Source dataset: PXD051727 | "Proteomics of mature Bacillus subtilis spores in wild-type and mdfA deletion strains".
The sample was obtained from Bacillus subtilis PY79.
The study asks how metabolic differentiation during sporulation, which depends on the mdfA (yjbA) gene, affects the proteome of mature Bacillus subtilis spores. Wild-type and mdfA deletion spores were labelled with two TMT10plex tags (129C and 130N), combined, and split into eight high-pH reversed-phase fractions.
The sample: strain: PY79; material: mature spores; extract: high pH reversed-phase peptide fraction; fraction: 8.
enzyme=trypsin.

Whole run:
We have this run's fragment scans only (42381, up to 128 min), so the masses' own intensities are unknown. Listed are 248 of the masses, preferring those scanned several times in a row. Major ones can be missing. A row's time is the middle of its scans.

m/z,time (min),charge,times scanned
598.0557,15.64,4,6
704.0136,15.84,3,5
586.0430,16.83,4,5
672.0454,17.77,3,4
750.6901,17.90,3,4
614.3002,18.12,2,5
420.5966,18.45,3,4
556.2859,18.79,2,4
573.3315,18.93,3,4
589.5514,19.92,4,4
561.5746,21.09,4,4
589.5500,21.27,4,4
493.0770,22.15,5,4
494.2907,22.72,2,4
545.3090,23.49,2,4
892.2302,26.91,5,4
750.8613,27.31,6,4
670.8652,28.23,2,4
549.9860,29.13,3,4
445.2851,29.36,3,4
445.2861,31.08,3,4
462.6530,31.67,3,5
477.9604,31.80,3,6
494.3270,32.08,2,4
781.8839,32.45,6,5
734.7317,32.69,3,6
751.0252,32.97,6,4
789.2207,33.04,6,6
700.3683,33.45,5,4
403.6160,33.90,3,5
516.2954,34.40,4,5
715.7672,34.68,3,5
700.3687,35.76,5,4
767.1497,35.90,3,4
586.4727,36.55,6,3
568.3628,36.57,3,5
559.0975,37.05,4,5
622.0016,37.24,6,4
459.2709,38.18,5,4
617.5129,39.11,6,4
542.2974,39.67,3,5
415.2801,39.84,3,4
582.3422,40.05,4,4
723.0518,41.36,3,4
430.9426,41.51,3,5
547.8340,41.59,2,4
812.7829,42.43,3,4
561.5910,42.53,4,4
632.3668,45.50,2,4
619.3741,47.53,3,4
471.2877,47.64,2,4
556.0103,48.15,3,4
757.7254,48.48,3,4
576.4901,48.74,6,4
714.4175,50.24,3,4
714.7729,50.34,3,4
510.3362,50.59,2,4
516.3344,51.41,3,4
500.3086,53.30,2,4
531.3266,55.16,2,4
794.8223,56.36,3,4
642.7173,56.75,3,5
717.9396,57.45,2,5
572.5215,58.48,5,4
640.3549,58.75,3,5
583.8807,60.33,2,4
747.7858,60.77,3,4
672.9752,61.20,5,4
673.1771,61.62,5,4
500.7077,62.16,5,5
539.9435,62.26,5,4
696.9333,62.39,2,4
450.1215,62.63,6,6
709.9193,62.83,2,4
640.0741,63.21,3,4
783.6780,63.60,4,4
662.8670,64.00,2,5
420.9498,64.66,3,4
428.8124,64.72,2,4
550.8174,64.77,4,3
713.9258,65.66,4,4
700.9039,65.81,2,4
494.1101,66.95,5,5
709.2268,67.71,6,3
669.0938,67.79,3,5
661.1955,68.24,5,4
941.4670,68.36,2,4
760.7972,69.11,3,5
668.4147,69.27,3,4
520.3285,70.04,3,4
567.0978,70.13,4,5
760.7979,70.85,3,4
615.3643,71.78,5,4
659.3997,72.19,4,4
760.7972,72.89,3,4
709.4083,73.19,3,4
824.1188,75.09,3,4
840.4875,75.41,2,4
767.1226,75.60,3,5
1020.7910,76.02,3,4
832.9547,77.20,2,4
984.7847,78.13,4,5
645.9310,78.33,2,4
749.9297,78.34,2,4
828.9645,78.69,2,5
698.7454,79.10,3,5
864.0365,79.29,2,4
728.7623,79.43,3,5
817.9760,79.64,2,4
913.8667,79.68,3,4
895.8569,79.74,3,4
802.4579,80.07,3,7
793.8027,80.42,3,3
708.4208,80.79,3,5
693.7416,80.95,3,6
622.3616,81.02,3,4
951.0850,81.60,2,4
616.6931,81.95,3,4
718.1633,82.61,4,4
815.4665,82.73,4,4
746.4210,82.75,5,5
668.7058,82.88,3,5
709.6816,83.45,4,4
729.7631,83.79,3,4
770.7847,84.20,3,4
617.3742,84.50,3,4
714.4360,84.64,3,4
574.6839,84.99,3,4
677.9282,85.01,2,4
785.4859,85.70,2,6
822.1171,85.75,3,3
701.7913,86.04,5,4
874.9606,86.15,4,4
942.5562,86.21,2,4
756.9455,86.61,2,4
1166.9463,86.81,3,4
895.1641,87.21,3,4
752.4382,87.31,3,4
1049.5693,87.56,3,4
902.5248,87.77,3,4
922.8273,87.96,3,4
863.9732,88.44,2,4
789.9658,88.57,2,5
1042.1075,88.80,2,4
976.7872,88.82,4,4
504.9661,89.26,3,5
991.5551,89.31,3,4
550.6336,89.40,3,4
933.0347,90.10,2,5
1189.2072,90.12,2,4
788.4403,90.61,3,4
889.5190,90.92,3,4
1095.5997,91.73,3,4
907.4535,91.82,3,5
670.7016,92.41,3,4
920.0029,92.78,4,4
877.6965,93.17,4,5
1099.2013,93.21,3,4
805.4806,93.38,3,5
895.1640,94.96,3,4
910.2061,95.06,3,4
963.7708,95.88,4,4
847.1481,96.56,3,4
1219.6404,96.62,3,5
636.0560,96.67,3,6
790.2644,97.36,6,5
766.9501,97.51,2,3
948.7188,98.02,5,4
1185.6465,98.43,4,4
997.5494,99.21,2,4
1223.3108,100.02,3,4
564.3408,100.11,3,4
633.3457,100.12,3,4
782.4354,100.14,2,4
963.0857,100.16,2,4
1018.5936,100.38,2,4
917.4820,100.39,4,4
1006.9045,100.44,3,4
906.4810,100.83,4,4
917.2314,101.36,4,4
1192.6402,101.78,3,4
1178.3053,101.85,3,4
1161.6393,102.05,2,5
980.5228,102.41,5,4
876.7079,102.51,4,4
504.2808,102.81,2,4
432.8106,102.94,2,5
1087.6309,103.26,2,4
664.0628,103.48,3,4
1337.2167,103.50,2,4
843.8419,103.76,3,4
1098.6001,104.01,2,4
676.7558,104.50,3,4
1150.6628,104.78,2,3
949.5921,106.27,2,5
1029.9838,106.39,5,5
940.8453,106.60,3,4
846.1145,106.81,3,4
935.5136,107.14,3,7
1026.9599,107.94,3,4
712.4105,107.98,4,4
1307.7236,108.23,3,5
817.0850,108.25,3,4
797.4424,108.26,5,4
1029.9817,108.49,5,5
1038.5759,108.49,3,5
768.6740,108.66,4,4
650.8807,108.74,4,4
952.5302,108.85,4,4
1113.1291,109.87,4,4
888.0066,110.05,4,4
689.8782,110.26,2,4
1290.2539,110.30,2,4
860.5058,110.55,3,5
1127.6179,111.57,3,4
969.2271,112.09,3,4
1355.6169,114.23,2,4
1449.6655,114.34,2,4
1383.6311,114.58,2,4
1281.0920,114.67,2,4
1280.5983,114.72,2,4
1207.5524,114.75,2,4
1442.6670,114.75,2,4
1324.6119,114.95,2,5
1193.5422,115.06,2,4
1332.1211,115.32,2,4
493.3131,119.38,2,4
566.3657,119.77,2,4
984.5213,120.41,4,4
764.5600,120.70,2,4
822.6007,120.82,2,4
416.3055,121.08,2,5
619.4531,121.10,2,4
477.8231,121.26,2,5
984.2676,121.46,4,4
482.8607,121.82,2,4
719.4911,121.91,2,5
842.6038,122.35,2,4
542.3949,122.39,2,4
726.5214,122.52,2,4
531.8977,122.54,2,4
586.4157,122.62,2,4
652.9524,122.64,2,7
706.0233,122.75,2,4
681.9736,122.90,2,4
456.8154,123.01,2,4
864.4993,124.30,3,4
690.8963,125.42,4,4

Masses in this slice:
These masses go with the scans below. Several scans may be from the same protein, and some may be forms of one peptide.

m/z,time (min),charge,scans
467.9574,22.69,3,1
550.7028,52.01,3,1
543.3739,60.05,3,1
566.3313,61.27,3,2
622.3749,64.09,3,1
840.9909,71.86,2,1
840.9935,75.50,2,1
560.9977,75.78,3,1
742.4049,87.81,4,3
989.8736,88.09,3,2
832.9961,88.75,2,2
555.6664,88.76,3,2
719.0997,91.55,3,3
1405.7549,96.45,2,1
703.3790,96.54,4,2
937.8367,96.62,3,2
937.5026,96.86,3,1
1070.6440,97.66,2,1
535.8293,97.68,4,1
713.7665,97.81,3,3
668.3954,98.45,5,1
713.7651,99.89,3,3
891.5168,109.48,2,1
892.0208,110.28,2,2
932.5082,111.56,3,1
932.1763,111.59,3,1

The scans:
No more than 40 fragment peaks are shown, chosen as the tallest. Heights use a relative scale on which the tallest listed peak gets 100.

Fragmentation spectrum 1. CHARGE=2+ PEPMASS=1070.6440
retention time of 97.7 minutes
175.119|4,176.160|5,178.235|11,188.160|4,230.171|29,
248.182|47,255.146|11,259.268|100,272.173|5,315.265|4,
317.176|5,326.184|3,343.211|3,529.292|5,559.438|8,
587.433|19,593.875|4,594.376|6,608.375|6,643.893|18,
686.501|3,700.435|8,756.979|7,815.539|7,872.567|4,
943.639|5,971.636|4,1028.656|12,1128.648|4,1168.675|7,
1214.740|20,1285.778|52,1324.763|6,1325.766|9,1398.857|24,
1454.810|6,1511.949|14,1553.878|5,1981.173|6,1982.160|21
Candidate peptides:
#1 (+229.16)-K(+229.16)VEGVGWAILVWAPR at M+1, very high
From: Probable superoxide dismutase [Fe] (sodF, O35023)
Peak identities: 175.119 y_1; 272.173 y_2; 343.211 y_3; 529.292 y_4; 1168.675 y_10; 1324.763 y_12; 587.433 b_1; 686.501 b_2; 815.539 b_3; 872.567 b_4; 971.636 b_5; 1028.656 b_6; 1214.740 b_7; 1285.778 b_8; 1398.857 b_9; 1511.949 b_10; 255.146 y_2-NH3; 326.184 y_3-NH3; 559.438 a_1; 943.639 a_5; 230.171 cleaved tag; 1325.766 y_12 isotope

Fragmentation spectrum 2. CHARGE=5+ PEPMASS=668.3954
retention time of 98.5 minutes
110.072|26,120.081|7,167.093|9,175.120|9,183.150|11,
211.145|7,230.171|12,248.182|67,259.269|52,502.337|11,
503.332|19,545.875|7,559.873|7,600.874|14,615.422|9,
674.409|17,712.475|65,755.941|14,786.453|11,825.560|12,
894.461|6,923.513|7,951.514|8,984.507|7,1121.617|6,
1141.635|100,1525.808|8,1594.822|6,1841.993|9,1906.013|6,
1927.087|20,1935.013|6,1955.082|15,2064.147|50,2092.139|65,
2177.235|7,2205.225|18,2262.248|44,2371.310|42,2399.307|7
Candidate peptides: none found

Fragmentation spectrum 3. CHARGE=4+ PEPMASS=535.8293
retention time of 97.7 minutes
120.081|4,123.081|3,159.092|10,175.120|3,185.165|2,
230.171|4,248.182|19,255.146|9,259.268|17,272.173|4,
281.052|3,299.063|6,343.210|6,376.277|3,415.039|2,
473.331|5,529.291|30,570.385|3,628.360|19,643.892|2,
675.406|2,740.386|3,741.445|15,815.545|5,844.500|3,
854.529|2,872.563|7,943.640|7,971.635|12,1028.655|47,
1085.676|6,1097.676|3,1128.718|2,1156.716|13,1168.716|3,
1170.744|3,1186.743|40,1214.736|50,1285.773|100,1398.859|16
Candidate peptides:
#1 (+229.16)-K(+229.16)VEGVGWAILVWAPR at M+1, very high
From: Probable superoxide dismutase [Fe] (sodF, O35023)
Peak identities: 175.120 y_1; 272.173 y_2; 343.210 y_3; 529.291 y_4; 628.360 y_5; 741.445 y_6; 854.529 y_7; 815.545 b_3; 872.563 b_4; 971.635 b_5; 1028.655 b_6; 1214.736 b_7; 1285.773 b_8; 1398.859 b_9; 255.146 y_2-NH3; 943.640 a_5; 1186.743 a_7; 159.092 immonium W; 230.171 cleaved tag

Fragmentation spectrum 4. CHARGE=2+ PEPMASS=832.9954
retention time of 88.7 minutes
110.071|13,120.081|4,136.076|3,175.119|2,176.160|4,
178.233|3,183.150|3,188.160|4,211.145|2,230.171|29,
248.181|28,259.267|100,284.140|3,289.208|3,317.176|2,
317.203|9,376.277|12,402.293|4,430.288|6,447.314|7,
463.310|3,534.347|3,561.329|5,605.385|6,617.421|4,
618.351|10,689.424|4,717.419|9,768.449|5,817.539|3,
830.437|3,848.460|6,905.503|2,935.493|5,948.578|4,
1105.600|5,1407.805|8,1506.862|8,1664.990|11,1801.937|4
Candidate peptides:
#1 (+229.16)-SIMGVMSLGIAK(+229.16), very high
From: Phosphocarrier protein HPr (ptsH, P08877)
Peak identities: 376.277 y_1; 447.314 y_2; 617.421 y_4; 817.539 y_6; 948.578 y_7; 317.203 b_1; 430.288 b_2; 561.329 b_3; 618.351 b_4; 717.419 b_5; 848.460 b_6; 935.493 b_7; 1105.600 b_9; 289.208 a_1; 402.293 a_2; 689.424 a_5; 1664.990 parent; 230.171 cleaved tag

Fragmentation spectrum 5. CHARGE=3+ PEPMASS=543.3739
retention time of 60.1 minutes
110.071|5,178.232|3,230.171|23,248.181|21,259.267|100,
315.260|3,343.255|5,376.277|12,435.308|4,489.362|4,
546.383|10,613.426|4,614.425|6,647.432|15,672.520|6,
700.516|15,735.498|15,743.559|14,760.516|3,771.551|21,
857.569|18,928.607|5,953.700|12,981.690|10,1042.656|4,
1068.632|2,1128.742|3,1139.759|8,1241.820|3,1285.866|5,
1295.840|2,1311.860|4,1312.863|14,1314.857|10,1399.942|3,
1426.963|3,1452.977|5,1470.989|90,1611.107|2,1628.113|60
Candidate peptides:
#1 (+229.16)-LK(+229.16)APLTGLK(+229.16), very high
From: Putative lipoprotein YerB (yerB, O34968)
Peak identities: 376.277 y_1; 489.362 y_2; 546.383 y_3; 647.432 y_4; 760.516 y_5; 857.569 y_6; 928.607 y_7; 1285.866 y_8; 343.255 b_1; 700.516 b_2; 771.551 b_3; 981.690 b_5; 1139.759 b_7; 315.260 a_1; 672.520 a_2; 743.559 a_3; 953.700 a_5; 1628.113 parent; 230.171 cleaved tag

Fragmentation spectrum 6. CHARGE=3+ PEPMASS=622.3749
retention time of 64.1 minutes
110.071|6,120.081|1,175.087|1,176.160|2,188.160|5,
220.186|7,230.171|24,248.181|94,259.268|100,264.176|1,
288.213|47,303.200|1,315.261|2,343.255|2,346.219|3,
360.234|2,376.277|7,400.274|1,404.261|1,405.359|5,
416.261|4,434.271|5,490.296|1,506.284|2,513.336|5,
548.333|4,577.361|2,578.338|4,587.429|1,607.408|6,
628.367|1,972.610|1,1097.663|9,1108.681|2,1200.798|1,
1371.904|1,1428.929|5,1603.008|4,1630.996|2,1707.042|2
Candidate peptides: unknown

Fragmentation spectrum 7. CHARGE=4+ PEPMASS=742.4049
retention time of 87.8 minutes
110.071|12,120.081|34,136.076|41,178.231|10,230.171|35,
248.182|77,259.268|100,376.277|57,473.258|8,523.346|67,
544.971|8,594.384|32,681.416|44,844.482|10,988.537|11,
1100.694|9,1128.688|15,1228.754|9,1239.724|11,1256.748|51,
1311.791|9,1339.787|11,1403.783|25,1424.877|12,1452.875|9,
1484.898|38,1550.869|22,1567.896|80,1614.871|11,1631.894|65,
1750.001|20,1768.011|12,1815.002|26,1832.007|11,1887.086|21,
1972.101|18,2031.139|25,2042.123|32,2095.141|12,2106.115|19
Candidate peptides:
#1 (+229.16)-RRPTGALFQM(+15.99)IDLSFGSYSAFK(+229.16), very high
From: Probable superoxide dismutase [Fe] (sodF, O35023)
Peak identities: 376.277 y_1; 523.346 y_2; 594.384 y_3; 681.416 y_4; 844.482 y_5; 988.537 y_7; 1128.688 b_8; 1256.748 b_9; 1403.783 b_10; 1631.894 b_12; 1832.007 b_14; 1239.724 b_9-NH3; 1339.787 b_10-CH4SO; 1452.875 b_11-CH4SO; 1567.896 b_12-CH4SO; 1614.871 b_12-NH3; 1768.011 b_14-CH4SO; 1815.002 b_14-NH3; 1972.101 b_16-CH4SO; 2106.115 b_17-NH3; 1100.694 a_8; 1228.754 a_9; 120.081 immonium F; 136.076 immonium Y; 230.171 cleaved tag

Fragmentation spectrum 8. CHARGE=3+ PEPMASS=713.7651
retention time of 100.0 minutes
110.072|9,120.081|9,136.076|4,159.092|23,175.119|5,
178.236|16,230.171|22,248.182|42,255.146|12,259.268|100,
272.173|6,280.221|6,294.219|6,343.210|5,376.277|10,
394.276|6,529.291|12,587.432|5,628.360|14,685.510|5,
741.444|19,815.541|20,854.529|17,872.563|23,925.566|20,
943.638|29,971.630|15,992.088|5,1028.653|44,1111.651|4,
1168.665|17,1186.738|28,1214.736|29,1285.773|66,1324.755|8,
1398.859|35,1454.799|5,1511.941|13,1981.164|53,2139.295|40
Candidate peptides:
#1 (+229.16)-K(+229.16)VEGVGWAILVWAPR, very high
From: Probable superoxide dismutase [Fe] (sodF, O35023)
Peak identities: 175.119 y_1; 272.173 y_2; 343.210 y_3; 529.291 y_4; 628.360 y_5; 741.444 y_6; 854.529 y_7; 925.566 y_8; 1111.651 y_9; 1168.665 y_10; 1324.755 y_12; 587.432 b_1; 294.219 b_1²⁺; 815.541 b_3; 872.563 b_4; 971.630 b_5; 1028.653 b_6; 1214.736 b_7; 1285.773 b_8; 1398.859 b_9; 1511.941 b_10; 255.146 y_2-NH3; 943.638 a_5; 1186.738 a_7; 2139.295 parent; 159.092 immonium W; 230.171 cleaved tag

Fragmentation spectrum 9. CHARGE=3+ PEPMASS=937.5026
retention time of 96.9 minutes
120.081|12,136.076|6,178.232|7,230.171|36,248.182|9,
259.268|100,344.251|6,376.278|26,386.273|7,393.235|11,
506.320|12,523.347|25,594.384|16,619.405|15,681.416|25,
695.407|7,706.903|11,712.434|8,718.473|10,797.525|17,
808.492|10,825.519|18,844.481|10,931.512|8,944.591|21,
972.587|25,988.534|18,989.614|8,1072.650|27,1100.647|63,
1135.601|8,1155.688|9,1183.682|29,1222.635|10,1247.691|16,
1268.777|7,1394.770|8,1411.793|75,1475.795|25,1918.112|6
Compared with scan 7, this peptide measures about 156.10 Da lighter. Recurring here: scan 7's y_1, y_2, y_3, y_4, y_5 and y_7. Moved by the same mass: scan 7's b_8 to 972.587 (b_7 here), b_9 to 1100.647 (b_8 here), b_10 to 1247.691 (b_9 here), b_12 to 1475.795 (b_11 here).
Candidate peptides:
#1 (+229.16)-RPTGALFQM(+15.99)IDLSFGSYSAFK(+229.16), very high
From: Probable superoxide dismutase [Fe] (sodF, O35023)
Peak identities: 376.278 y_1; 523.347 y_2; 594.384 y_3; 681.416 y_4; 844.481 y_5; 931.512 y_6; 988.534 y_7; 1135.601 y_8; 1222.635 y_9; 386.273 b_1; 712.434 b_5; 825.519 b_6; 972.587 b_7; 1100.647 b_8; 1247.691 b_9; 1475.795 b_11; 506.320 y_2-NH3; 695.407 b_5-NH3; 808.492 b_6-NH3; 1183.682 b_9-CH4SO; 1411.793 b_11-CH4SO; 797.525 a_6; 944.591 a_7; 1072.650 a_8; 120.081 immonium F; 136.076 immonium Y; 230.171 cleaved tag

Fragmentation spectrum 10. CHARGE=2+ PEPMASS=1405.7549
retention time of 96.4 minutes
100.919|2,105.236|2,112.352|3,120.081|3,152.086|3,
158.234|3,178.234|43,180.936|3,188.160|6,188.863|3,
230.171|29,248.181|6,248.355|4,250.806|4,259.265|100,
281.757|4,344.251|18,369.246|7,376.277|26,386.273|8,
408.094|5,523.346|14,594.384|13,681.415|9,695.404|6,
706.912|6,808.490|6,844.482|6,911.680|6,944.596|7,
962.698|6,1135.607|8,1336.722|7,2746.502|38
Same neutral mass as scan 9, in a different charge state and at about the same time. The peaks in common include scan 9's b_1, y_1, y_2, y_3, y_4, y_5 and y_8.
Candidate peptides:
#1 (+229.16)-RPTGALFQM(+15.99)IDLSFGSYSAFK(+229.16), high
From: Probable superoxide dismutase [Fe] (sodF, O35023)
Peak identities: 376.277 y_1; 523.346 y_2; 594.384 y_3; 681.415 y_4; 844.482 y_5; 1135.607 y_8; 386.273 b_1; 695.404 b_5-NH3; 808.490 b_6-NH3; 120.081 immonium F; 230.171 cleaved tag

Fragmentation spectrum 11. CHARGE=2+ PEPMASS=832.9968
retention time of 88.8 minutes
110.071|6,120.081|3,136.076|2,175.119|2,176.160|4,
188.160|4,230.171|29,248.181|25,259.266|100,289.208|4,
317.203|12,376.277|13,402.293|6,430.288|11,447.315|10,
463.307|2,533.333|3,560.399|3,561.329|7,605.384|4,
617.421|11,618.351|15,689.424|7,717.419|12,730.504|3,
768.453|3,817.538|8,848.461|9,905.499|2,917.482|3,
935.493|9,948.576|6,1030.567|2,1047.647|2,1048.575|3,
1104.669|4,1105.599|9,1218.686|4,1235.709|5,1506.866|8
The same precursor as scan 4 and at about the same time. Recurring here: scan 4's b_6, b_7, b_9, y_1, y_2, y_4, y_6 and y_7.
Candidate peptides:
#1 (+229.16)-SIMGVMSLGIAK(+229.16), very high
From: Phosphocarrier protein HPr (ptsH, P08877)
Peak identities: 376.277 y_1; 447.315 y_2; 560.399 y_3; 617.421 y_4; 730.504 y_5; 817.538 y_6; 948.576 y_7; 1047.647 y_8; 1104.669 y_9; 1235.709 y_10; 317.203 b_1; 430.288 b_2; 561.329 b_3; 618.351 b_4; 717.419 b_5; 848.461 b_6; 935.493 b_7; 1048.575 b_8; 1105.599 b_9; 1218.686 b_10; 917.482 b_7-H2O; 1030.567 b_8-H2O; 289.208 a_1; 402.293 a_2; 533.333 a_3; 689.424 a_5; 230.171 cleaved tag

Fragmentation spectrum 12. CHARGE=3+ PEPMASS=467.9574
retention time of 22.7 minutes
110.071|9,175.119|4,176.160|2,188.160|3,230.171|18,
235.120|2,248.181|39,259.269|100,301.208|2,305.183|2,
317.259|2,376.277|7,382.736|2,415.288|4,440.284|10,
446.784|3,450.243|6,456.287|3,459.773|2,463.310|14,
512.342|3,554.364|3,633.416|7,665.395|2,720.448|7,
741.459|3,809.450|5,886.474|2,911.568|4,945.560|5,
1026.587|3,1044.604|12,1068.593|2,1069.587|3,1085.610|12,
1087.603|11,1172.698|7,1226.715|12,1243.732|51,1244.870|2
Candidate peptides:
#1 (+229.16)-ARPQSGLSK(+229.16), very high
From: Putative lipoprotein YerB (yerB, O34968)
Peak identities: 376.277 y_1; 463.310 y_2; 633.416 y_4; 720.448 y_5; 945.560 y_7; 301.208 b_1; 554.364 b_3; 1026.587 b_8; 440.284 b_2-NH3; 665.395 b_4-NH3; 809.450 b_6-NH3; 230.171 cleaved tag

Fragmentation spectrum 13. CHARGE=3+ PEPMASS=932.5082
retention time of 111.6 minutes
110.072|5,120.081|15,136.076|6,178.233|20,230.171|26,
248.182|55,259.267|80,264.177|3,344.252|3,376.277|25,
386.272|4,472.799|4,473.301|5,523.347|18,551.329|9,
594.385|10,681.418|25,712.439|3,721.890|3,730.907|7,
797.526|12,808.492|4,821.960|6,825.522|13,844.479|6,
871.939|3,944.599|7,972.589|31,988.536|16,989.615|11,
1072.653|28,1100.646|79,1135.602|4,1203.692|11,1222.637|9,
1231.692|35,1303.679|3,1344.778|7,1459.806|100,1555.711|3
Candidate peptides:
#1 (+229.16)-RPTGALFQMIDLSFGSYSAFK(+229.16) at M+1, very high
From: Probable superoxide dismutase [Fe] (sodF, O35023)
Peak identities: 376.277 y_1; 523.347 y_2; 594.385 y_3; 681.418 y_4; 844.479 y_5; 988.536 y_7; 1135.602 y_8; 1222.637 y_9; 386.272 b_1; 712.439 b_5; 825.522 b_6; 972.589 b_7; 1100.646 b_8; 1231.692 b_9; 1344.778 b_10; 1459.806 b_11; 808.492 b_6-NH3; 721.890 b_11-NH3²⁺; 821.960 b_13-NH3²⁺; 797.526 a_6; 944.599 a_7; 1072.653 a_8; 1203.692 a_9; 120.081 immonium F; 136.076 immonium Y; 230.171 cleaved tag

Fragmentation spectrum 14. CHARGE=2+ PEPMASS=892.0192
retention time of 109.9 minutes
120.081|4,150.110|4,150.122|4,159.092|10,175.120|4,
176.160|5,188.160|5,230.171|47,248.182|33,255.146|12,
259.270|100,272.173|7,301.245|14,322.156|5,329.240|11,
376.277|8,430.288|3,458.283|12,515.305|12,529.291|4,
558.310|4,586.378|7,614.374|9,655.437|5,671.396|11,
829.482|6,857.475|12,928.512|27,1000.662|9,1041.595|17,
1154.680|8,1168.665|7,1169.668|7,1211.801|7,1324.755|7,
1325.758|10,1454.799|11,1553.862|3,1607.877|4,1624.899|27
Candidate peptides:
#1 (+229.16)-VEGVGWAILVWAPR at M+1, very high
From: Probable superoxide dismutase [Fe] (sodF, O35023)
Peak identities: 175.120 y_1; 272.173 y_2; 529.291 y_4; 1168.665 y_10; 1324.755 y_12; 329.240 b_1; 458.283 b_2; 515.305 b_3; 614.374 b_4; 671.396 b_5; 857.475 b_6; 928.512 b_7; 1041.595 b_8; 1154.680 b_9; 255.146 y_2-NH3; 301.245 a_1; 430.288 a_2; 586.378 a_4; 829.482 a_6; 159.092 immonium W; 230.171 cleaved tag; 1169.668 y_10 isotope; 1325.758 y_12 isotope

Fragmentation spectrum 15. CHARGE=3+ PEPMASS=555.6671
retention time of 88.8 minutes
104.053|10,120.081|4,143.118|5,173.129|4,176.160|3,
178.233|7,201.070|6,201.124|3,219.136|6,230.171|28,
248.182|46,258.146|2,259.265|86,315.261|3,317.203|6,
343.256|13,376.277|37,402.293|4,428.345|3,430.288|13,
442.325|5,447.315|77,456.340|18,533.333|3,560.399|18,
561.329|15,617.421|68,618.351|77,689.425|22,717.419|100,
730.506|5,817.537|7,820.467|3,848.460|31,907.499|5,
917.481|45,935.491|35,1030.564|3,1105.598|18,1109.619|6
Same neutral mass as scan 11, in a different charge state and at about the same time. Shared peaks include scan 11's b_7, b_9, y_1, y_2, y_3, y_4, y_5 and y_6.
Candidate peptides:
#1 (+229.16)-SIMGVMSLGIAK(+229.16), very high
From: Phosphocarrier protein HPr (ptsH, P08877)
Peak identities: 376.277 y_1; 447.315 y_2; 560.399 y_3; 617.421 y_4; 730.506 y_5; 817.537 y_6; 317.203 b_1; 430.288 b_2; 561.329 b_3; 618.351 b_4; 717.419 b_5; 848.460 b_6; 935.491 b_7; 1105.598 b_9; 917.481 b_7-H2O; 1030.564 b_8-H2O; 402.293 a_2; 533.333 a_3; 689.425 a_5; 820.467 a_6; 907.499 a_7; 173.129 SL-CO internal; 201.124 SL internal; 258.146 SLG internal; 104.053 immonium M; 230.171 cleaved tag

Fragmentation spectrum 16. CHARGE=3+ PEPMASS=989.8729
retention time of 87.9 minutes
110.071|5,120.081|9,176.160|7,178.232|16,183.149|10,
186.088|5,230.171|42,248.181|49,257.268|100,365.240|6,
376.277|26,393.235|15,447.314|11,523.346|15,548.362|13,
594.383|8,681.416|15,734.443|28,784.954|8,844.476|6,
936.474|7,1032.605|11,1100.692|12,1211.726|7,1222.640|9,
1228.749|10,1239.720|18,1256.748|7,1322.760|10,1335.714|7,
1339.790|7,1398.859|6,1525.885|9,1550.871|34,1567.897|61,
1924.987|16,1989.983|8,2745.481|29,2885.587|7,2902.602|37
Candidate peptides:
#1 (+229.16)-RRPTGALFQM(+15.99)IDLSFGSYSAFK(+229.16) at M+1, high
From: Probable superoxide dismutase [Fe] (sodF, O35023)
Peak identities: 376.277 y_1; 523.346 y_2; 594.383 y_3; 681.416 y_4; 844.476 y_5; 1222.640 y_9; 1335.714 y_10; 1256.748 b_9; 1239.720 b_9-NH3; 1339.790 b_10-CH4SO; 1567.897 b_12-CH4SO; 1228.749 a_9; 120.081 immonium F; 230.171 cleaved tag

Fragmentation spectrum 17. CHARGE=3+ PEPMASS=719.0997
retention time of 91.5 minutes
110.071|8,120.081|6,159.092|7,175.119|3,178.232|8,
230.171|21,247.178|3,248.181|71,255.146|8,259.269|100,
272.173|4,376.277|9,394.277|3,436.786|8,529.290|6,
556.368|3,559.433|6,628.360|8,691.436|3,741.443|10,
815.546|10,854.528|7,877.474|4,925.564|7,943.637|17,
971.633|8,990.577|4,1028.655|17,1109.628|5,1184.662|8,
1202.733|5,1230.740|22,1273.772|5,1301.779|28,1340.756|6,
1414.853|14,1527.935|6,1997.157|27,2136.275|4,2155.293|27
Against scan 8, the neutral mass is about 16.00 Da heavier. The peaks in common include that scan's b_6, y_1, y_2, y_4, y_5, y_6, y_7 and y_8. Moved by the same mass: scan 8's b_7 to 1230.740, b_8 to 1301.779, b_9 to 1414.853, b_10 to 1527.935, y_10 to 1184.662.
Candidate peptides:
#1 (+229.16)-K(+229.16)VEGVGW(+15.99)AILVWAPR, high
From: Probable superoxide dismutase [Fe] (sodF, O35023)
Peak identities: 175.119 y_1; 272.173 y_2; 529.290 y_4; 628.360 y_5; 741.443 y_6; 854.528 y_7; 925.564 y_8; 1184.662 y_10; 1340.756 y_12; 815.546 b_3; 436.786 b_4²⁺; 971.633 b_5; 1028.655 b_6; 1230.740 b_7; 1301.779 b_8; 1414.853 b_9; 1527.935 b_10; 255.146 y_2-NH3; 559.433 a_1; 943.637 a_5; 1202.733 a_7; 1273.772 a_8; 2155.293 parent; 159.092 immonium W; 230.171 cleaved tag

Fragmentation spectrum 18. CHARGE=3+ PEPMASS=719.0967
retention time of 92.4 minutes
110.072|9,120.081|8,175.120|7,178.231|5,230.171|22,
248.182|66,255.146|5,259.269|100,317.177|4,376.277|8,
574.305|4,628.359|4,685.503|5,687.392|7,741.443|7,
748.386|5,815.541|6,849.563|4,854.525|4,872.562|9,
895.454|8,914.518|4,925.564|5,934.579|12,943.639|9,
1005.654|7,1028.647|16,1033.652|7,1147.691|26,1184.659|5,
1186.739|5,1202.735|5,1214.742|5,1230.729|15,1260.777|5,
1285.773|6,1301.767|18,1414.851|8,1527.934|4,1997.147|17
The same precursor as scan 17. The peaks in common include scan 17's b_9, b_10, y_1, y_5, y_6, y_7, y_8 and y_10.
Candidate peptides:
#1 (+229.16)-K(+229.16)VEGVGW(+15.99)AILVWAPR, high
From: Probable superoxide dismutase [Fe] (sodF, O35023)
Peak identities: 175.120 y_1; 628.359 y_5; 741.443 y_6; 854.525 y_7; 925.564 y_8; 1184.659 y_10; 815.541 b_3; 872.562 b_4; 1028.647 b_6; 1230.729 b_7; 1301.767 b_8; 1414.851 b_9; 1527.934 b_10; 255.146 y_2-NH3; 1202.735 a_7; 230.171 cleaved tag

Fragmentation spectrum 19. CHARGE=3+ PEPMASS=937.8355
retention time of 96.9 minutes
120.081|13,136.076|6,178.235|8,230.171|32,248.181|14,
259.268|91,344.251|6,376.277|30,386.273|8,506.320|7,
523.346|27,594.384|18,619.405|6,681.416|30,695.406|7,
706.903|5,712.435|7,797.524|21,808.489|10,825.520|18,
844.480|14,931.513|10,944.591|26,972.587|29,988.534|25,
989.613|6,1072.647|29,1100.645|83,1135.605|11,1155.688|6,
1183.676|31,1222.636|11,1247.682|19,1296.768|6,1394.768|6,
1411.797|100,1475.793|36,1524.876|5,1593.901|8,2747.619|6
Candidate peptides:
#1 (+229.16)-RPTGALFQM(+15.99)IDLSFGSYSAFK(+229.16) at M+1, very high
From: Probable superoxide dismutase [Fe] (sodF, O35023)
Peak identities: 376.277 y_1; 523.346 y_2; 594.384 y_3; 681.416 y_4; 844.480 y_5; 931.513 y_6; 988.534 y_7; 1135.605 y_8; 1222.636 y_9; 386.273 b_1; 712.435 b_5; 825.520 b_6; 972.587 b_7; 1100.645 b_8; 1247.682 b_9; 1475.793 b_11; 506.320 y_2-NH3; 695.406 b_5-NH3; 808.489 b_6-NH3; 1183.676 b_9-CH4SO; 1296.768 b_10-CH4SO; 1411.797 b_11-CH4SO; 1524.876 b_12-CH4SO; 797.524 a_6; 944.591 a_7; 1072.647 a_8; 120.081 immonium F; 136.076 immonium Y; 230.171 cleaved tag

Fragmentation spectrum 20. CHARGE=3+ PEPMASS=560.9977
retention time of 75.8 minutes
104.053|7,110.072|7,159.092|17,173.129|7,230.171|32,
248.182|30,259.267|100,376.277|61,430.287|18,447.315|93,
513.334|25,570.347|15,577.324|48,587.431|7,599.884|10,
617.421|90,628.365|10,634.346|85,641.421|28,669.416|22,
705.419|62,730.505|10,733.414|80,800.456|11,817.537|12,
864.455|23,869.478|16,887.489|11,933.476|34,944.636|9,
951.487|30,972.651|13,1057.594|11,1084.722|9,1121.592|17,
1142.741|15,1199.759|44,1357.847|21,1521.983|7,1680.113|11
Compared with scan 15, the neutral mass is about 15.99 Da heavier. Shared peaks include scan 15's b_2, y_1, y_2, y_4, y_5 and y_6. Shifted by that mass: scan 15's b_3 to 577.324, b_4 to 634.346, b_5 to 733.414, b_6 to 864.455, b_7 to 951.487.
Candidate peptides:
#1 (+229.16)-SIM(+15.99)GVMSLGIAK(+229.16), very high
From: Phosphocarrier protein HPr (ptsH, P08877)
Peak identities: 376.277 y_1; 447.315 y_2; 617.421 y_4; 730.505 y_5; 817.537 y_6; 430.287 b_2; 577.324 b_3; 634.346 b_4; 733.414 b_5; 864.455 b_6; 951.487 b_7; 1121.592 b_9; 570.347 b_4-CH4SO; 669.416 b_5-CH4SO; 800.456 b_6-CH4SO; 887.489 b_7-CH4SO; 933.476 b_7-H2O; 1057.594 b_9-CH4SO; 705.419 a_5; 104.053 immonium M; 230.171 cleaved tag

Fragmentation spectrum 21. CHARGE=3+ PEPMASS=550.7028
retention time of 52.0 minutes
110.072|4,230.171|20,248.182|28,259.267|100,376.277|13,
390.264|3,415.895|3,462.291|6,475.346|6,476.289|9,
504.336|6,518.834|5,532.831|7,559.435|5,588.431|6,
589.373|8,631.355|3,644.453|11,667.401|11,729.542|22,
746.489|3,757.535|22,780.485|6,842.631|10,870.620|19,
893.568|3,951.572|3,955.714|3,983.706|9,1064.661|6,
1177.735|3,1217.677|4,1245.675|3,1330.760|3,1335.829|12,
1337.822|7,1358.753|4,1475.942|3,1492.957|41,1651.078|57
Candidate peptides:
#1 (+229.16)-K(+229.16)GIIIYQK(+229.16), very high
From: Uncharacterized protein YkoP (ykoP, O34495)
Peak identities: 376.277 y_1; 504.336 y_2; 667.401 y_3; 780.485 y_4; 893.568 y_5; 644.453 b_2; 757.535 b_3; 870.620 b_4; 983.706 b_5; 559.435 a_1; 729.542 a_3; 842.631 a_4; 955.714 a_5; 230.171 cleaved tag
Probable second peptide in the scan: (+229.16)-K(+229.16)GYGSILVK(+229.16), charge 3, m/z 551.36; its peaks: 475.346 y_2; 588.431 y_3; 951.572 b_5; 1064.661 b_6; 1177.735 b_7

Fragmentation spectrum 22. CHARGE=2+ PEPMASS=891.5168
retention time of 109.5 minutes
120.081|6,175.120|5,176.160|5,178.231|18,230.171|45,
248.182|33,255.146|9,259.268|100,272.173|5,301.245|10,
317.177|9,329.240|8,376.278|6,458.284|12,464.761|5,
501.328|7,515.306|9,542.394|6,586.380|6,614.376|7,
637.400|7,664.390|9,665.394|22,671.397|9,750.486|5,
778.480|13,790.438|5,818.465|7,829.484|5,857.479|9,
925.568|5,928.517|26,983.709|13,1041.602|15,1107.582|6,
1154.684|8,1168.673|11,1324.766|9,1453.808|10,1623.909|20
Compared with scan 8, this peptide measures about 357.25 Da lighter. Shared peaks include that scan's y_1, y_2, y_8, y_10 and y_12. Shifted by that mass: scan 8's b_3 to 458.284 (b_2 here), b_4 to 515.306 (b_3 here), b_5 to 614.376 (b_4 here), b_6 to 671.397 (b_5 here), b_7 to 857.479 (b_6 here).
Candidate peptides:
#1 (+229.16)-VEGVGWAILVWAPR, very high
From: Probable superoxide dismutase [Fe] (sodF, O35023)
Peak identities: 175.120 y_1; 272.173 y_2; 925.568 y_8; 1168.673 y_10; 1324.766 y_12; 1453.808 y_13; 329.240 b_1; 458.284 b_2; 515.306 b_3; 614.376 b_4; 671.397 b_5; 857.479 b_6; 928.517 b_7; 1041.602 b_8; 1154.684 b_9; 255.146 y_2-NH3; 301.245 a_1; 586.380 a_4; 829.484 a_6; 230.171 cleaved tag

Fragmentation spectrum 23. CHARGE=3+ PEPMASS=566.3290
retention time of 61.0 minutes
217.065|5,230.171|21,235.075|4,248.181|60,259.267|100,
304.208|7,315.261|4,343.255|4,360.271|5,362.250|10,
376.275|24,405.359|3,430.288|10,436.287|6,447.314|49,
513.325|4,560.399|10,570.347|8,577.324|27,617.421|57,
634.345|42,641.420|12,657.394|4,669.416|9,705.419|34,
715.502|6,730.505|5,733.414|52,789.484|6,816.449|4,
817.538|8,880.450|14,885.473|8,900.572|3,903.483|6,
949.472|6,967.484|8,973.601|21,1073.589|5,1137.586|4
Against scan 20, this peptide measures about 15.99 Da heavier. The peaks in common include scan 20's b_3, b_4, b_5, y_1, y_2, y_4, y_5 and y_6. Moved by the same mass: scan 20's b_6 to 880.450, b_7 to 967.484, b_9 to 1137.586.
Candidate peptides:
#1 (+229.16)-SIM(+15.99)GVM(+15.99)SLGIAK(+229.16), very high
From: Phosphocarrier protein HPr (ptsH, P08877)
Peak identities: 376.275 y_1; 447.314 y_2; 560.399 y_3; 617.421 y_4; 730.505 y_5; 817.538 y_6; 430.288 b_2; 577.324 b_3; 634.345 b_4; 733.414 b_5; 880.450 b_6; 967.484 b_7; 1137.586 b_9; 900.572 y_7-CH4SO; 513.325 b_3-CH4SO; 570.347 b_4-CH4SO; 669.416 b_5-CH4SO; 816.449 b_6-CH4SO; 903.483 b_7-CH4SO; 949.472 b_7-H2O; 1073.589 b_9-CH4SO; 705.419 a_5; 217.065 M(+15.99)S-H2O internal; 235.075 M(+15.99)S internal; 230.171 cleaved tag

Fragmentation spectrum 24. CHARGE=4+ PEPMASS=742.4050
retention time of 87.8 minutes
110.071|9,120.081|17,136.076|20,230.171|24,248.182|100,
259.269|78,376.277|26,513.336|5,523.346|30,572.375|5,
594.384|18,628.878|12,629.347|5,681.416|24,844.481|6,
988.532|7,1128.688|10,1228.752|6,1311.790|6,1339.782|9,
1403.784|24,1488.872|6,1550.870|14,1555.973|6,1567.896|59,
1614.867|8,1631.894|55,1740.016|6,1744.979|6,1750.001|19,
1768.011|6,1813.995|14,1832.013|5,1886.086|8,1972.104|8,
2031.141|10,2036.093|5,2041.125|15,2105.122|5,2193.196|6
Same precursor as scan 7 and at about the same time. The peaks in common include that scan's b_12, b_14, y_1, y_2, y_3, y_4, y_5 and y_7.
Candidate peptides:
#1 (+229.16)-RRPTGALFQM(+15.99)IDLSFGSYSAFK(+229.16), very high
From: Probable superoxide dismutase [Fe] (sodF, O35023)
Peak identities: 376.277 y_1; 523.346 y_2; 594.384 y_3; 681.416 y_4; 844.481 y_5; 988.532 y_7; 1128.688 b_8; 628.878 b_9²⁺; 1403.784 b_10; 1631.894 b_12; 1744.979 b_13; 1832.013 b_14; 2036.093 b_16; 1339.782 b_10-CH4SO; 1567.896 b_12-CH4SO; 1614.867 b_12-NH3; 1768.011 b_14-CH4SO; 1813.995 b_14-H2O; 1972.104 b_16-CH4SO; 2105.122 b_17-H2O; 120.081 immonium F; 136.076 immonium Y; 230.171 cleaved tag

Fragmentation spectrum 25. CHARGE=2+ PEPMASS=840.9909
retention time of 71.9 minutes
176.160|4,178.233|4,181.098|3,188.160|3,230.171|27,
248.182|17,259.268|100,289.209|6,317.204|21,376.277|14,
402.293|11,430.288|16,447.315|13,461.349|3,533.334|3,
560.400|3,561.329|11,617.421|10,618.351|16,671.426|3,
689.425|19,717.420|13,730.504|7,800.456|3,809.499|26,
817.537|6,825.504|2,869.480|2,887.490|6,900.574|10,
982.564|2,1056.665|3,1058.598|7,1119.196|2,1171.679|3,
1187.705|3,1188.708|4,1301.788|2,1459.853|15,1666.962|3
The same neutral mass as scan 20, in a different charge state, but 4 min earlier. A modification may sit on another residue here, which would move the fragments between the two sites. The peaks in common include scan 20's b_2, y_1, y_2, y_4, y_5 and y_6.
Candidate peptides:
#1 (+229.16)-SIMGVM(+15.99)SLGIAK(+229.16), very high
From: Phosphocarrier protein HPr (ptsH, P08877)
Peak identities: 376.277 y_1; 447.315 y_2; 560.400 y_3; 617.421 y_4; 730.504 y_5; 817.537 y_6; 317.204 b_1; 430.288 b_2; 561.329 b_3; 618.351 b_4; 717.420 b_5; 900.574 y_7-CH4SO; 1056.665 y_9-CH4SO; 1187.705 y_10-CH4SO; 800.456 b_6-CH4SO; 887.490 b_7-CH4SO; 289.209 a_1; 402.293 a_2; 533.334 a_3; 689.425 a_5; 230.171 cleaved tag; 1188.708 y_10-CH4SO isotope

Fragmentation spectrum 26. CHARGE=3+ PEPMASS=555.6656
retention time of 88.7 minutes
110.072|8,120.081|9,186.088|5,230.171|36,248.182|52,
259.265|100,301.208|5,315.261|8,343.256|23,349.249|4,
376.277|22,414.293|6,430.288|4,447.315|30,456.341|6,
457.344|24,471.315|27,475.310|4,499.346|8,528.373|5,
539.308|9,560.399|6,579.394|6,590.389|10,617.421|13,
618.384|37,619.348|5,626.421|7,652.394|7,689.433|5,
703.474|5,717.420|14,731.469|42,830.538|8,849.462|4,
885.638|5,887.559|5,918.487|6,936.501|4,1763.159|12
Same neutral mass as scan 4, in a different charge state and at about the same time. Recurring here: that scan's b_2, b_5, y_1, y_2 and y_4.
Candidate peptides:
#1 (+229.16)-SIMGVMSLGIAK(+229.16), high
From: Phosphocarrier protein HPr (ptsH, P08877)
Peak identities: 376.277 y_1; 447.315 y_2; 560.399 y_3; 617.421 y_4; 430.288 b_2; 717.420 b_5; 230.171 cleaved tag

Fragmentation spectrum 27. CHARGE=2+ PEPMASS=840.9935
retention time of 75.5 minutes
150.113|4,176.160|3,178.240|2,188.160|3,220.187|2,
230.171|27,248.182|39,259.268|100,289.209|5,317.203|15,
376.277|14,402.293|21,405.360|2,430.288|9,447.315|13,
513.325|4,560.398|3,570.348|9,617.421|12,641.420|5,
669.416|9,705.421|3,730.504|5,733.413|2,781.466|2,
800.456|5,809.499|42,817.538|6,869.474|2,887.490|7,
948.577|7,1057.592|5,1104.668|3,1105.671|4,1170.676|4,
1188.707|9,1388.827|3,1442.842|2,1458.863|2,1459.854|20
Same neutral mass as scan 20, in a different charge state and at about the same time. Shared peaks include scan 20's b_2, b_5, y_1, y_2, y_4, y_5 and y_6.
Candidate peptides:
#1 (+229.16)-SIM(+15.99)GVMSLGIAK(+229.16), very high
From: Phosphocarrier protein HPr (ptsH, P08877)
Peak identities: 376.277 y_1; 447.315 y_2; 560.398 y_3; 617.421 y_4; 730.504 y_5; 817.538 y_6; 948.577 y_7; 1104.668 y_9; 317.203 b_1; 430.288 b_2; 733.413 b_5; 513.325 b_3-CH4SO; 570.348 b_4-CH4SO; 669.416 b_5-CH4SO; 800.456 b_6-CH4SO; 887.490 b_7-CH4SO; 1057.592 b_9-CH4SO; 1170.676 b_10-CH4SO; 289.209 a_1; 402.293 a_2; 705.421 a_5; 230.171 cleaved tag; 1105.671 y_9 isotope

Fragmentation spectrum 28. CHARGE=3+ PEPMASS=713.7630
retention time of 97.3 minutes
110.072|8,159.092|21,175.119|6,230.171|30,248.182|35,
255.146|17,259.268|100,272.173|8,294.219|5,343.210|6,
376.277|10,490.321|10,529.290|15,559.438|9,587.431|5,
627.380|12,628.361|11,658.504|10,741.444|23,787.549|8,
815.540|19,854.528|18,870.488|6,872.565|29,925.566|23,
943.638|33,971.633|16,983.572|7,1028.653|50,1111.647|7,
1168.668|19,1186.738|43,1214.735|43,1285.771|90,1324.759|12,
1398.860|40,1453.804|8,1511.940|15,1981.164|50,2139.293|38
The same precursor as scan 8, but 3 min earlier. The peaks in common include scan 8's y_4, y_5, y_6, y_7, y_8, y_9, y_10 and y_12.
Candidate peptides:
#1 (+229.16)-K(+229.16)VEGVGWAILVWAPR, very high
From: Probable superoxide dismutase [Fe] (sodF, O35023)
Peak identities: 175.119 y_1; 272.173 y_2; 343.210 y_3; 529.290 y_4; 628.361 y_5; 741.444 y_6; 854.528 y_7; 925.566 y_8; 1111.647 y_9; 1168.668 y_10; 1324.759 y_12; 1453.804 y_13; 587.431 b_1; 294.219 b_1²⁺; 815.540 b_3; 872.565 b_4; 971.633 b_5; 1028.653 b_6; 1214.735 b_7; 1285.771 b_8; 1398.860 b_9; 1511.940 b_10; 255.146 y_2-NH3; 559.438 a_1; 658.504 a_2; 787.549 a_3; 943.638 a_5; 1186.738 a_7; 2139.293 parent; 159.092 immonium W; 230.171 cleaved tag

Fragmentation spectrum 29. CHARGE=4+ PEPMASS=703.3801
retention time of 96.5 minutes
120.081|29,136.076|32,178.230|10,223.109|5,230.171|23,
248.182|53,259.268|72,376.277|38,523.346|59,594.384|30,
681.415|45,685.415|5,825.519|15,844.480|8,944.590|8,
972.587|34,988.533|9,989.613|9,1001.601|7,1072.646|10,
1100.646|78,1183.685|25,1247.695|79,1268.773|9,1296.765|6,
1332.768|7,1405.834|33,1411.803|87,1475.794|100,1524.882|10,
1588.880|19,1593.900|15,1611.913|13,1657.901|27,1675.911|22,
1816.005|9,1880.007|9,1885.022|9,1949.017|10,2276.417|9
Same neutral mass as scan 10, at another charge and at about the same time. The peaks in common include scan 10's y_1, y_2, y_3, y_4 and y_5.
Candidate peptides:
#1 (+229.16)-RPTGALFQM(+15.99)IDLSFGSYSAFK(+229.16), very high
From: Probable superoxide dismutase [Fe] (sodF, O35023)
Peak identities: 376.277 y_1; 523.346 y_2; 594.384 y_3; 681.415 y_4; 844.480 y_5; 988.533 y_7; 825.519 b_6; 972.587 b_7; 1100.646 b_8; 1475.794 b_11; 1588.880 b_12; 1675.911 b_13; 1880.007 b_15; 1183.685 b_9-CH4SO; 1296.765 b_10-CH4SO; 1411.803 b_11-CH4SO; 1524.882 b_12-CH4SO; 1611.913 b_13-CH4SO; 1657.901 b_13-H2O; 1816.005 b_15-CH4SO; 1949.017 b_16-H2O; 944.590 a_7; 1072.646 a_8; 120.081 immonium F; 136.076 immonium Y; 230.171 cleaved tag

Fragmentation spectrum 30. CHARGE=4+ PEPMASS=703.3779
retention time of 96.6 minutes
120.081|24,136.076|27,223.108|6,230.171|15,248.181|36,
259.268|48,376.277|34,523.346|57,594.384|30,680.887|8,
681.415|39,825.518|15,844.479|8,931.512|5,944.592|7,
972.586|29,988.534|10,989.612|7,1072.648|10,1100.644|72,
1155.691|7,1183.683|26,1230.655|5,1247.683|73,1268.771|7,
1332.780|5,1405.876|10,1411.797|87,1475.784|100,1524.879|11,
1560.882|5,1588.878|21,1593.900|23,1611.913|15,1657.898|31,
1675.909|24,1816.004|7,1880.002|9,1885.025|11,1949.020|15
Same neutral mass as scan 9, in a different charge state and at about the same time. Recurring here: that scan's b_11, y_1, y_2, y_3, y_4, y_5, y_6 and y_7.
Candidate peptides:
#1 (+229.16)-RPTGALFQM(+15.99)IDLSFGSYSAFK(+229.16), very high
From: Probable superoxide dismutase [Fe] (sodF, O35023)
Peak identities: 376.277 y_1; 523.346 y_2; 594.384 y_3; 681.415 y_4; 844.479 y_5; 931.512 y_6; 988.534 y_7; 825.518 b_6; 972.586 b_7; 1100.644 b_8; 1247.683 b_9; 680.887 b_10²⁺; 1475.784 b_11; 1588.878 b_12; 1675.909 b_13; 1880.002 b_15; 1183.683 b_9-CH4SO; 1230.655 b_9-NH3; 1411.797 b_11-CH4SO; 1524.879 b_12-CH4SO; 1611.913 b_13-CH4SO; 1657.898 b_13-H2O; 1816.004 b_15-CH4SO; 1949.020 b_16-H2O; 944.592 a_7; 1072.648 a_8; 1560.882 a_12; 120.081 immonium F; 136.076 immonium Y; 230.171 cleaved tag

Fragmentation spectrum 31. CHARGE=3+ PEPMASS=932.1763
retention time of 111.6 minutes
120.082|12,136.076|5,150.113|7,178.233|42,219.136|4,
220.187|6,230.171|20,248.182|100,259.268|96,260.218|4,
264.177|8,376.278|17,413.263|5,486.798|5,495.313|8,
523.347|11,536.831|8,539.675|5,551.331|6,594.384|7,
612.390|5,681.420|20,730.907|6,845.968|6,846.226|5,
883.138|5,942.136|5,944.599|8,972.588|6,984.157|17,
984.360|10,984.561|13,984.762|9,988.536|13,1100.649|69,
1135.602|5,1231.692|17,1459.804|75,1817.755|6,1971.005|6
Relative to scan 30, this peptide measures about 15.98 Da lighter. Shared peaks include scan 30's b_7, b_8, y_1, y_2, y_3, y_4 and y_7. Moved by the same mass: scan 30's b_9 to 1231.692, b_11 to 1459.804.
Candidate peptides:
#1 (+229.16)-RPTGALFQMIDLSFGSYSAFK(+229.16), high
From: Probable superoxide dismutase [Fe] (sodF, O35023)
Peak identities: 376.278 y_1; 523.347 y_2; 594.384 y_3; 681.420 y_4; 988.536 y_7; 1135.602 y_8; 413.263 b_6²⁺; 972.588 b_7; 486.798 b_7²⁺; 1100.649 b_8; 1231.692 b_9; 1459.804 b_11; 944.599 a_7; 120.082 immonium F; 136.076 immonium Y; 230.171 cleaved tag

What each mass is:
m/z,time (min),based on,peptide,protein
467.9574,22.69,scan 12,(+229.16)-ARPQSGLSK(+229.16),yerB
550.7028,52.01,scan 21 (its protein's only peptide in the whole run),(+229.16)-K(+229.16)GIIIYQK(+229.16),ykoP (rests on one peptide)
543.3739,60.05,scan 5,(+229.16)-LK(+229.16)APLTGLK(+229.16),yerB
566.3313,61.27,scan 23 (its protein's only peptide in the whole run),(+229.16)-SIM(+15.99)GVM(+15.99)SLGIAK(+229.16),ptsH (rests on one peptide)
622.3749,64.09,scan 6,not assigned,-
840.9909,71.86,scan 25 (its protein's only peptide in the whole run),(+229.16)-SIMGVM(+15.99)SLGIAK(+229.16),ptsH (rests on one peptide)
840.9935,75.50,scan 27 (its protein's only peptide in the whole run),(+229.16)-SIM(+15.99)GVMSLGIAK(+229.16),ptsH (rests on one peptide)
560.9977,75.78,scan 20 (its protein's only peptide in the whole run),(+229.16)-SIM(+15.99)GVMSLGIAK(+229.16),ptsH (rests on one peptide)
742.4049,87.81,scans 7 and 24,(+229.16)-RRPTGALFQM(+15.99)IDLSFGSYSAFK(+229.16),sodF
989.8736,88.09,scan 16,(+229.16)-RRPTGALFQM(+15.99)IDLSFGSYSAFK(+229.16) at M+1,sodF
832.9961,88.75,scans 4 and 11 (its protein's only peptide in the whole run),(+229.16)-SIMGVMSLGIAK(+229.16),ptsH (rests on one peptide)
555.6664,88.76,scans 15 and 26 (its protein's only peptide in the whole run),(+229.16)-SIMGVMSLGIAK(+229.16),ptsH (rests on one peptide)
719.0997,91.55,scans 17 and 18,(+229.16)-K(+229.16)VEGVGW(+15.99)AILVWAPR,sodF
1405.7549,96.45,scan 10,(+229.16)-RPTGALFQM(+15.99)IDLSFGSYSAFK(+229.16),sodF
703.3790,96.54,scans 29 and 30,(+229.16)-RPTGALFQM(+15.99)IDLSFGSYSAFK(+229.16),sodF
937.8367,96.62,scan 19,(+229.16)-RPTGALFQM(+15.99)IDLSFGSYSAFK(+229.16) at M+1,sodF
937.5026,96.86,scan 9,(+229.16)-RPTGALFQM(+15.99)IDLSFGSYSAFK(+229.16),sodF
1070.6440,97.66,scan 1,(+229.16)-K(+229.16)VEGVGWAILVWAPR at M+1,sodF
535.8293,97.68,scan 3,(+229.16)-K(+229.16)VEGVGWAILVWAPR at M+1,sodF
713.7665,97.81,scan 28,(+229.16)-K(+229.16)VEGVGWAILVWAPR,sodF
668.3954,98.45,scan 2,not assigned,-
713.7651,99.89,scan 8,(+229.16)-K(+229.16)VEGVGWAILVWAPR,sodF
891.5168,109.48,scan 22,(+229.16)-VEGVGWAILVWAPR,sodF
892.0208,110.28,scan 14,(+229.16)-VEGVGWAILVWAPR at M+1,sodF
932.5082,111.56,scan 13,(+229.16)-RPTGALFQMIDLSFGSYSAFK(+229.16) at M+1,sodF
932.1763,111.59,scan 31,(+229.16)-RPTGALFQMIDLSFGSYSAFK(+229.16),sodF

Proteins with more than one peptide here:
- Scans 1, 3, 7, 8, 9, 10, 13, 14, 16, 17, 18, 19, 22, 24, 28, 29, 30 and 31: 4 peptides of Probable superoxide dismutase [Fe] (sodF, O35023). These scans cover residues 165-186 and 195-209 of its 281 residues.
- Scans 5 and 12: 2 peptides of Putative lipoprotein YerB (yerB, O34968). These scans cover residues 33-41 and 62-70 of its 331 residues.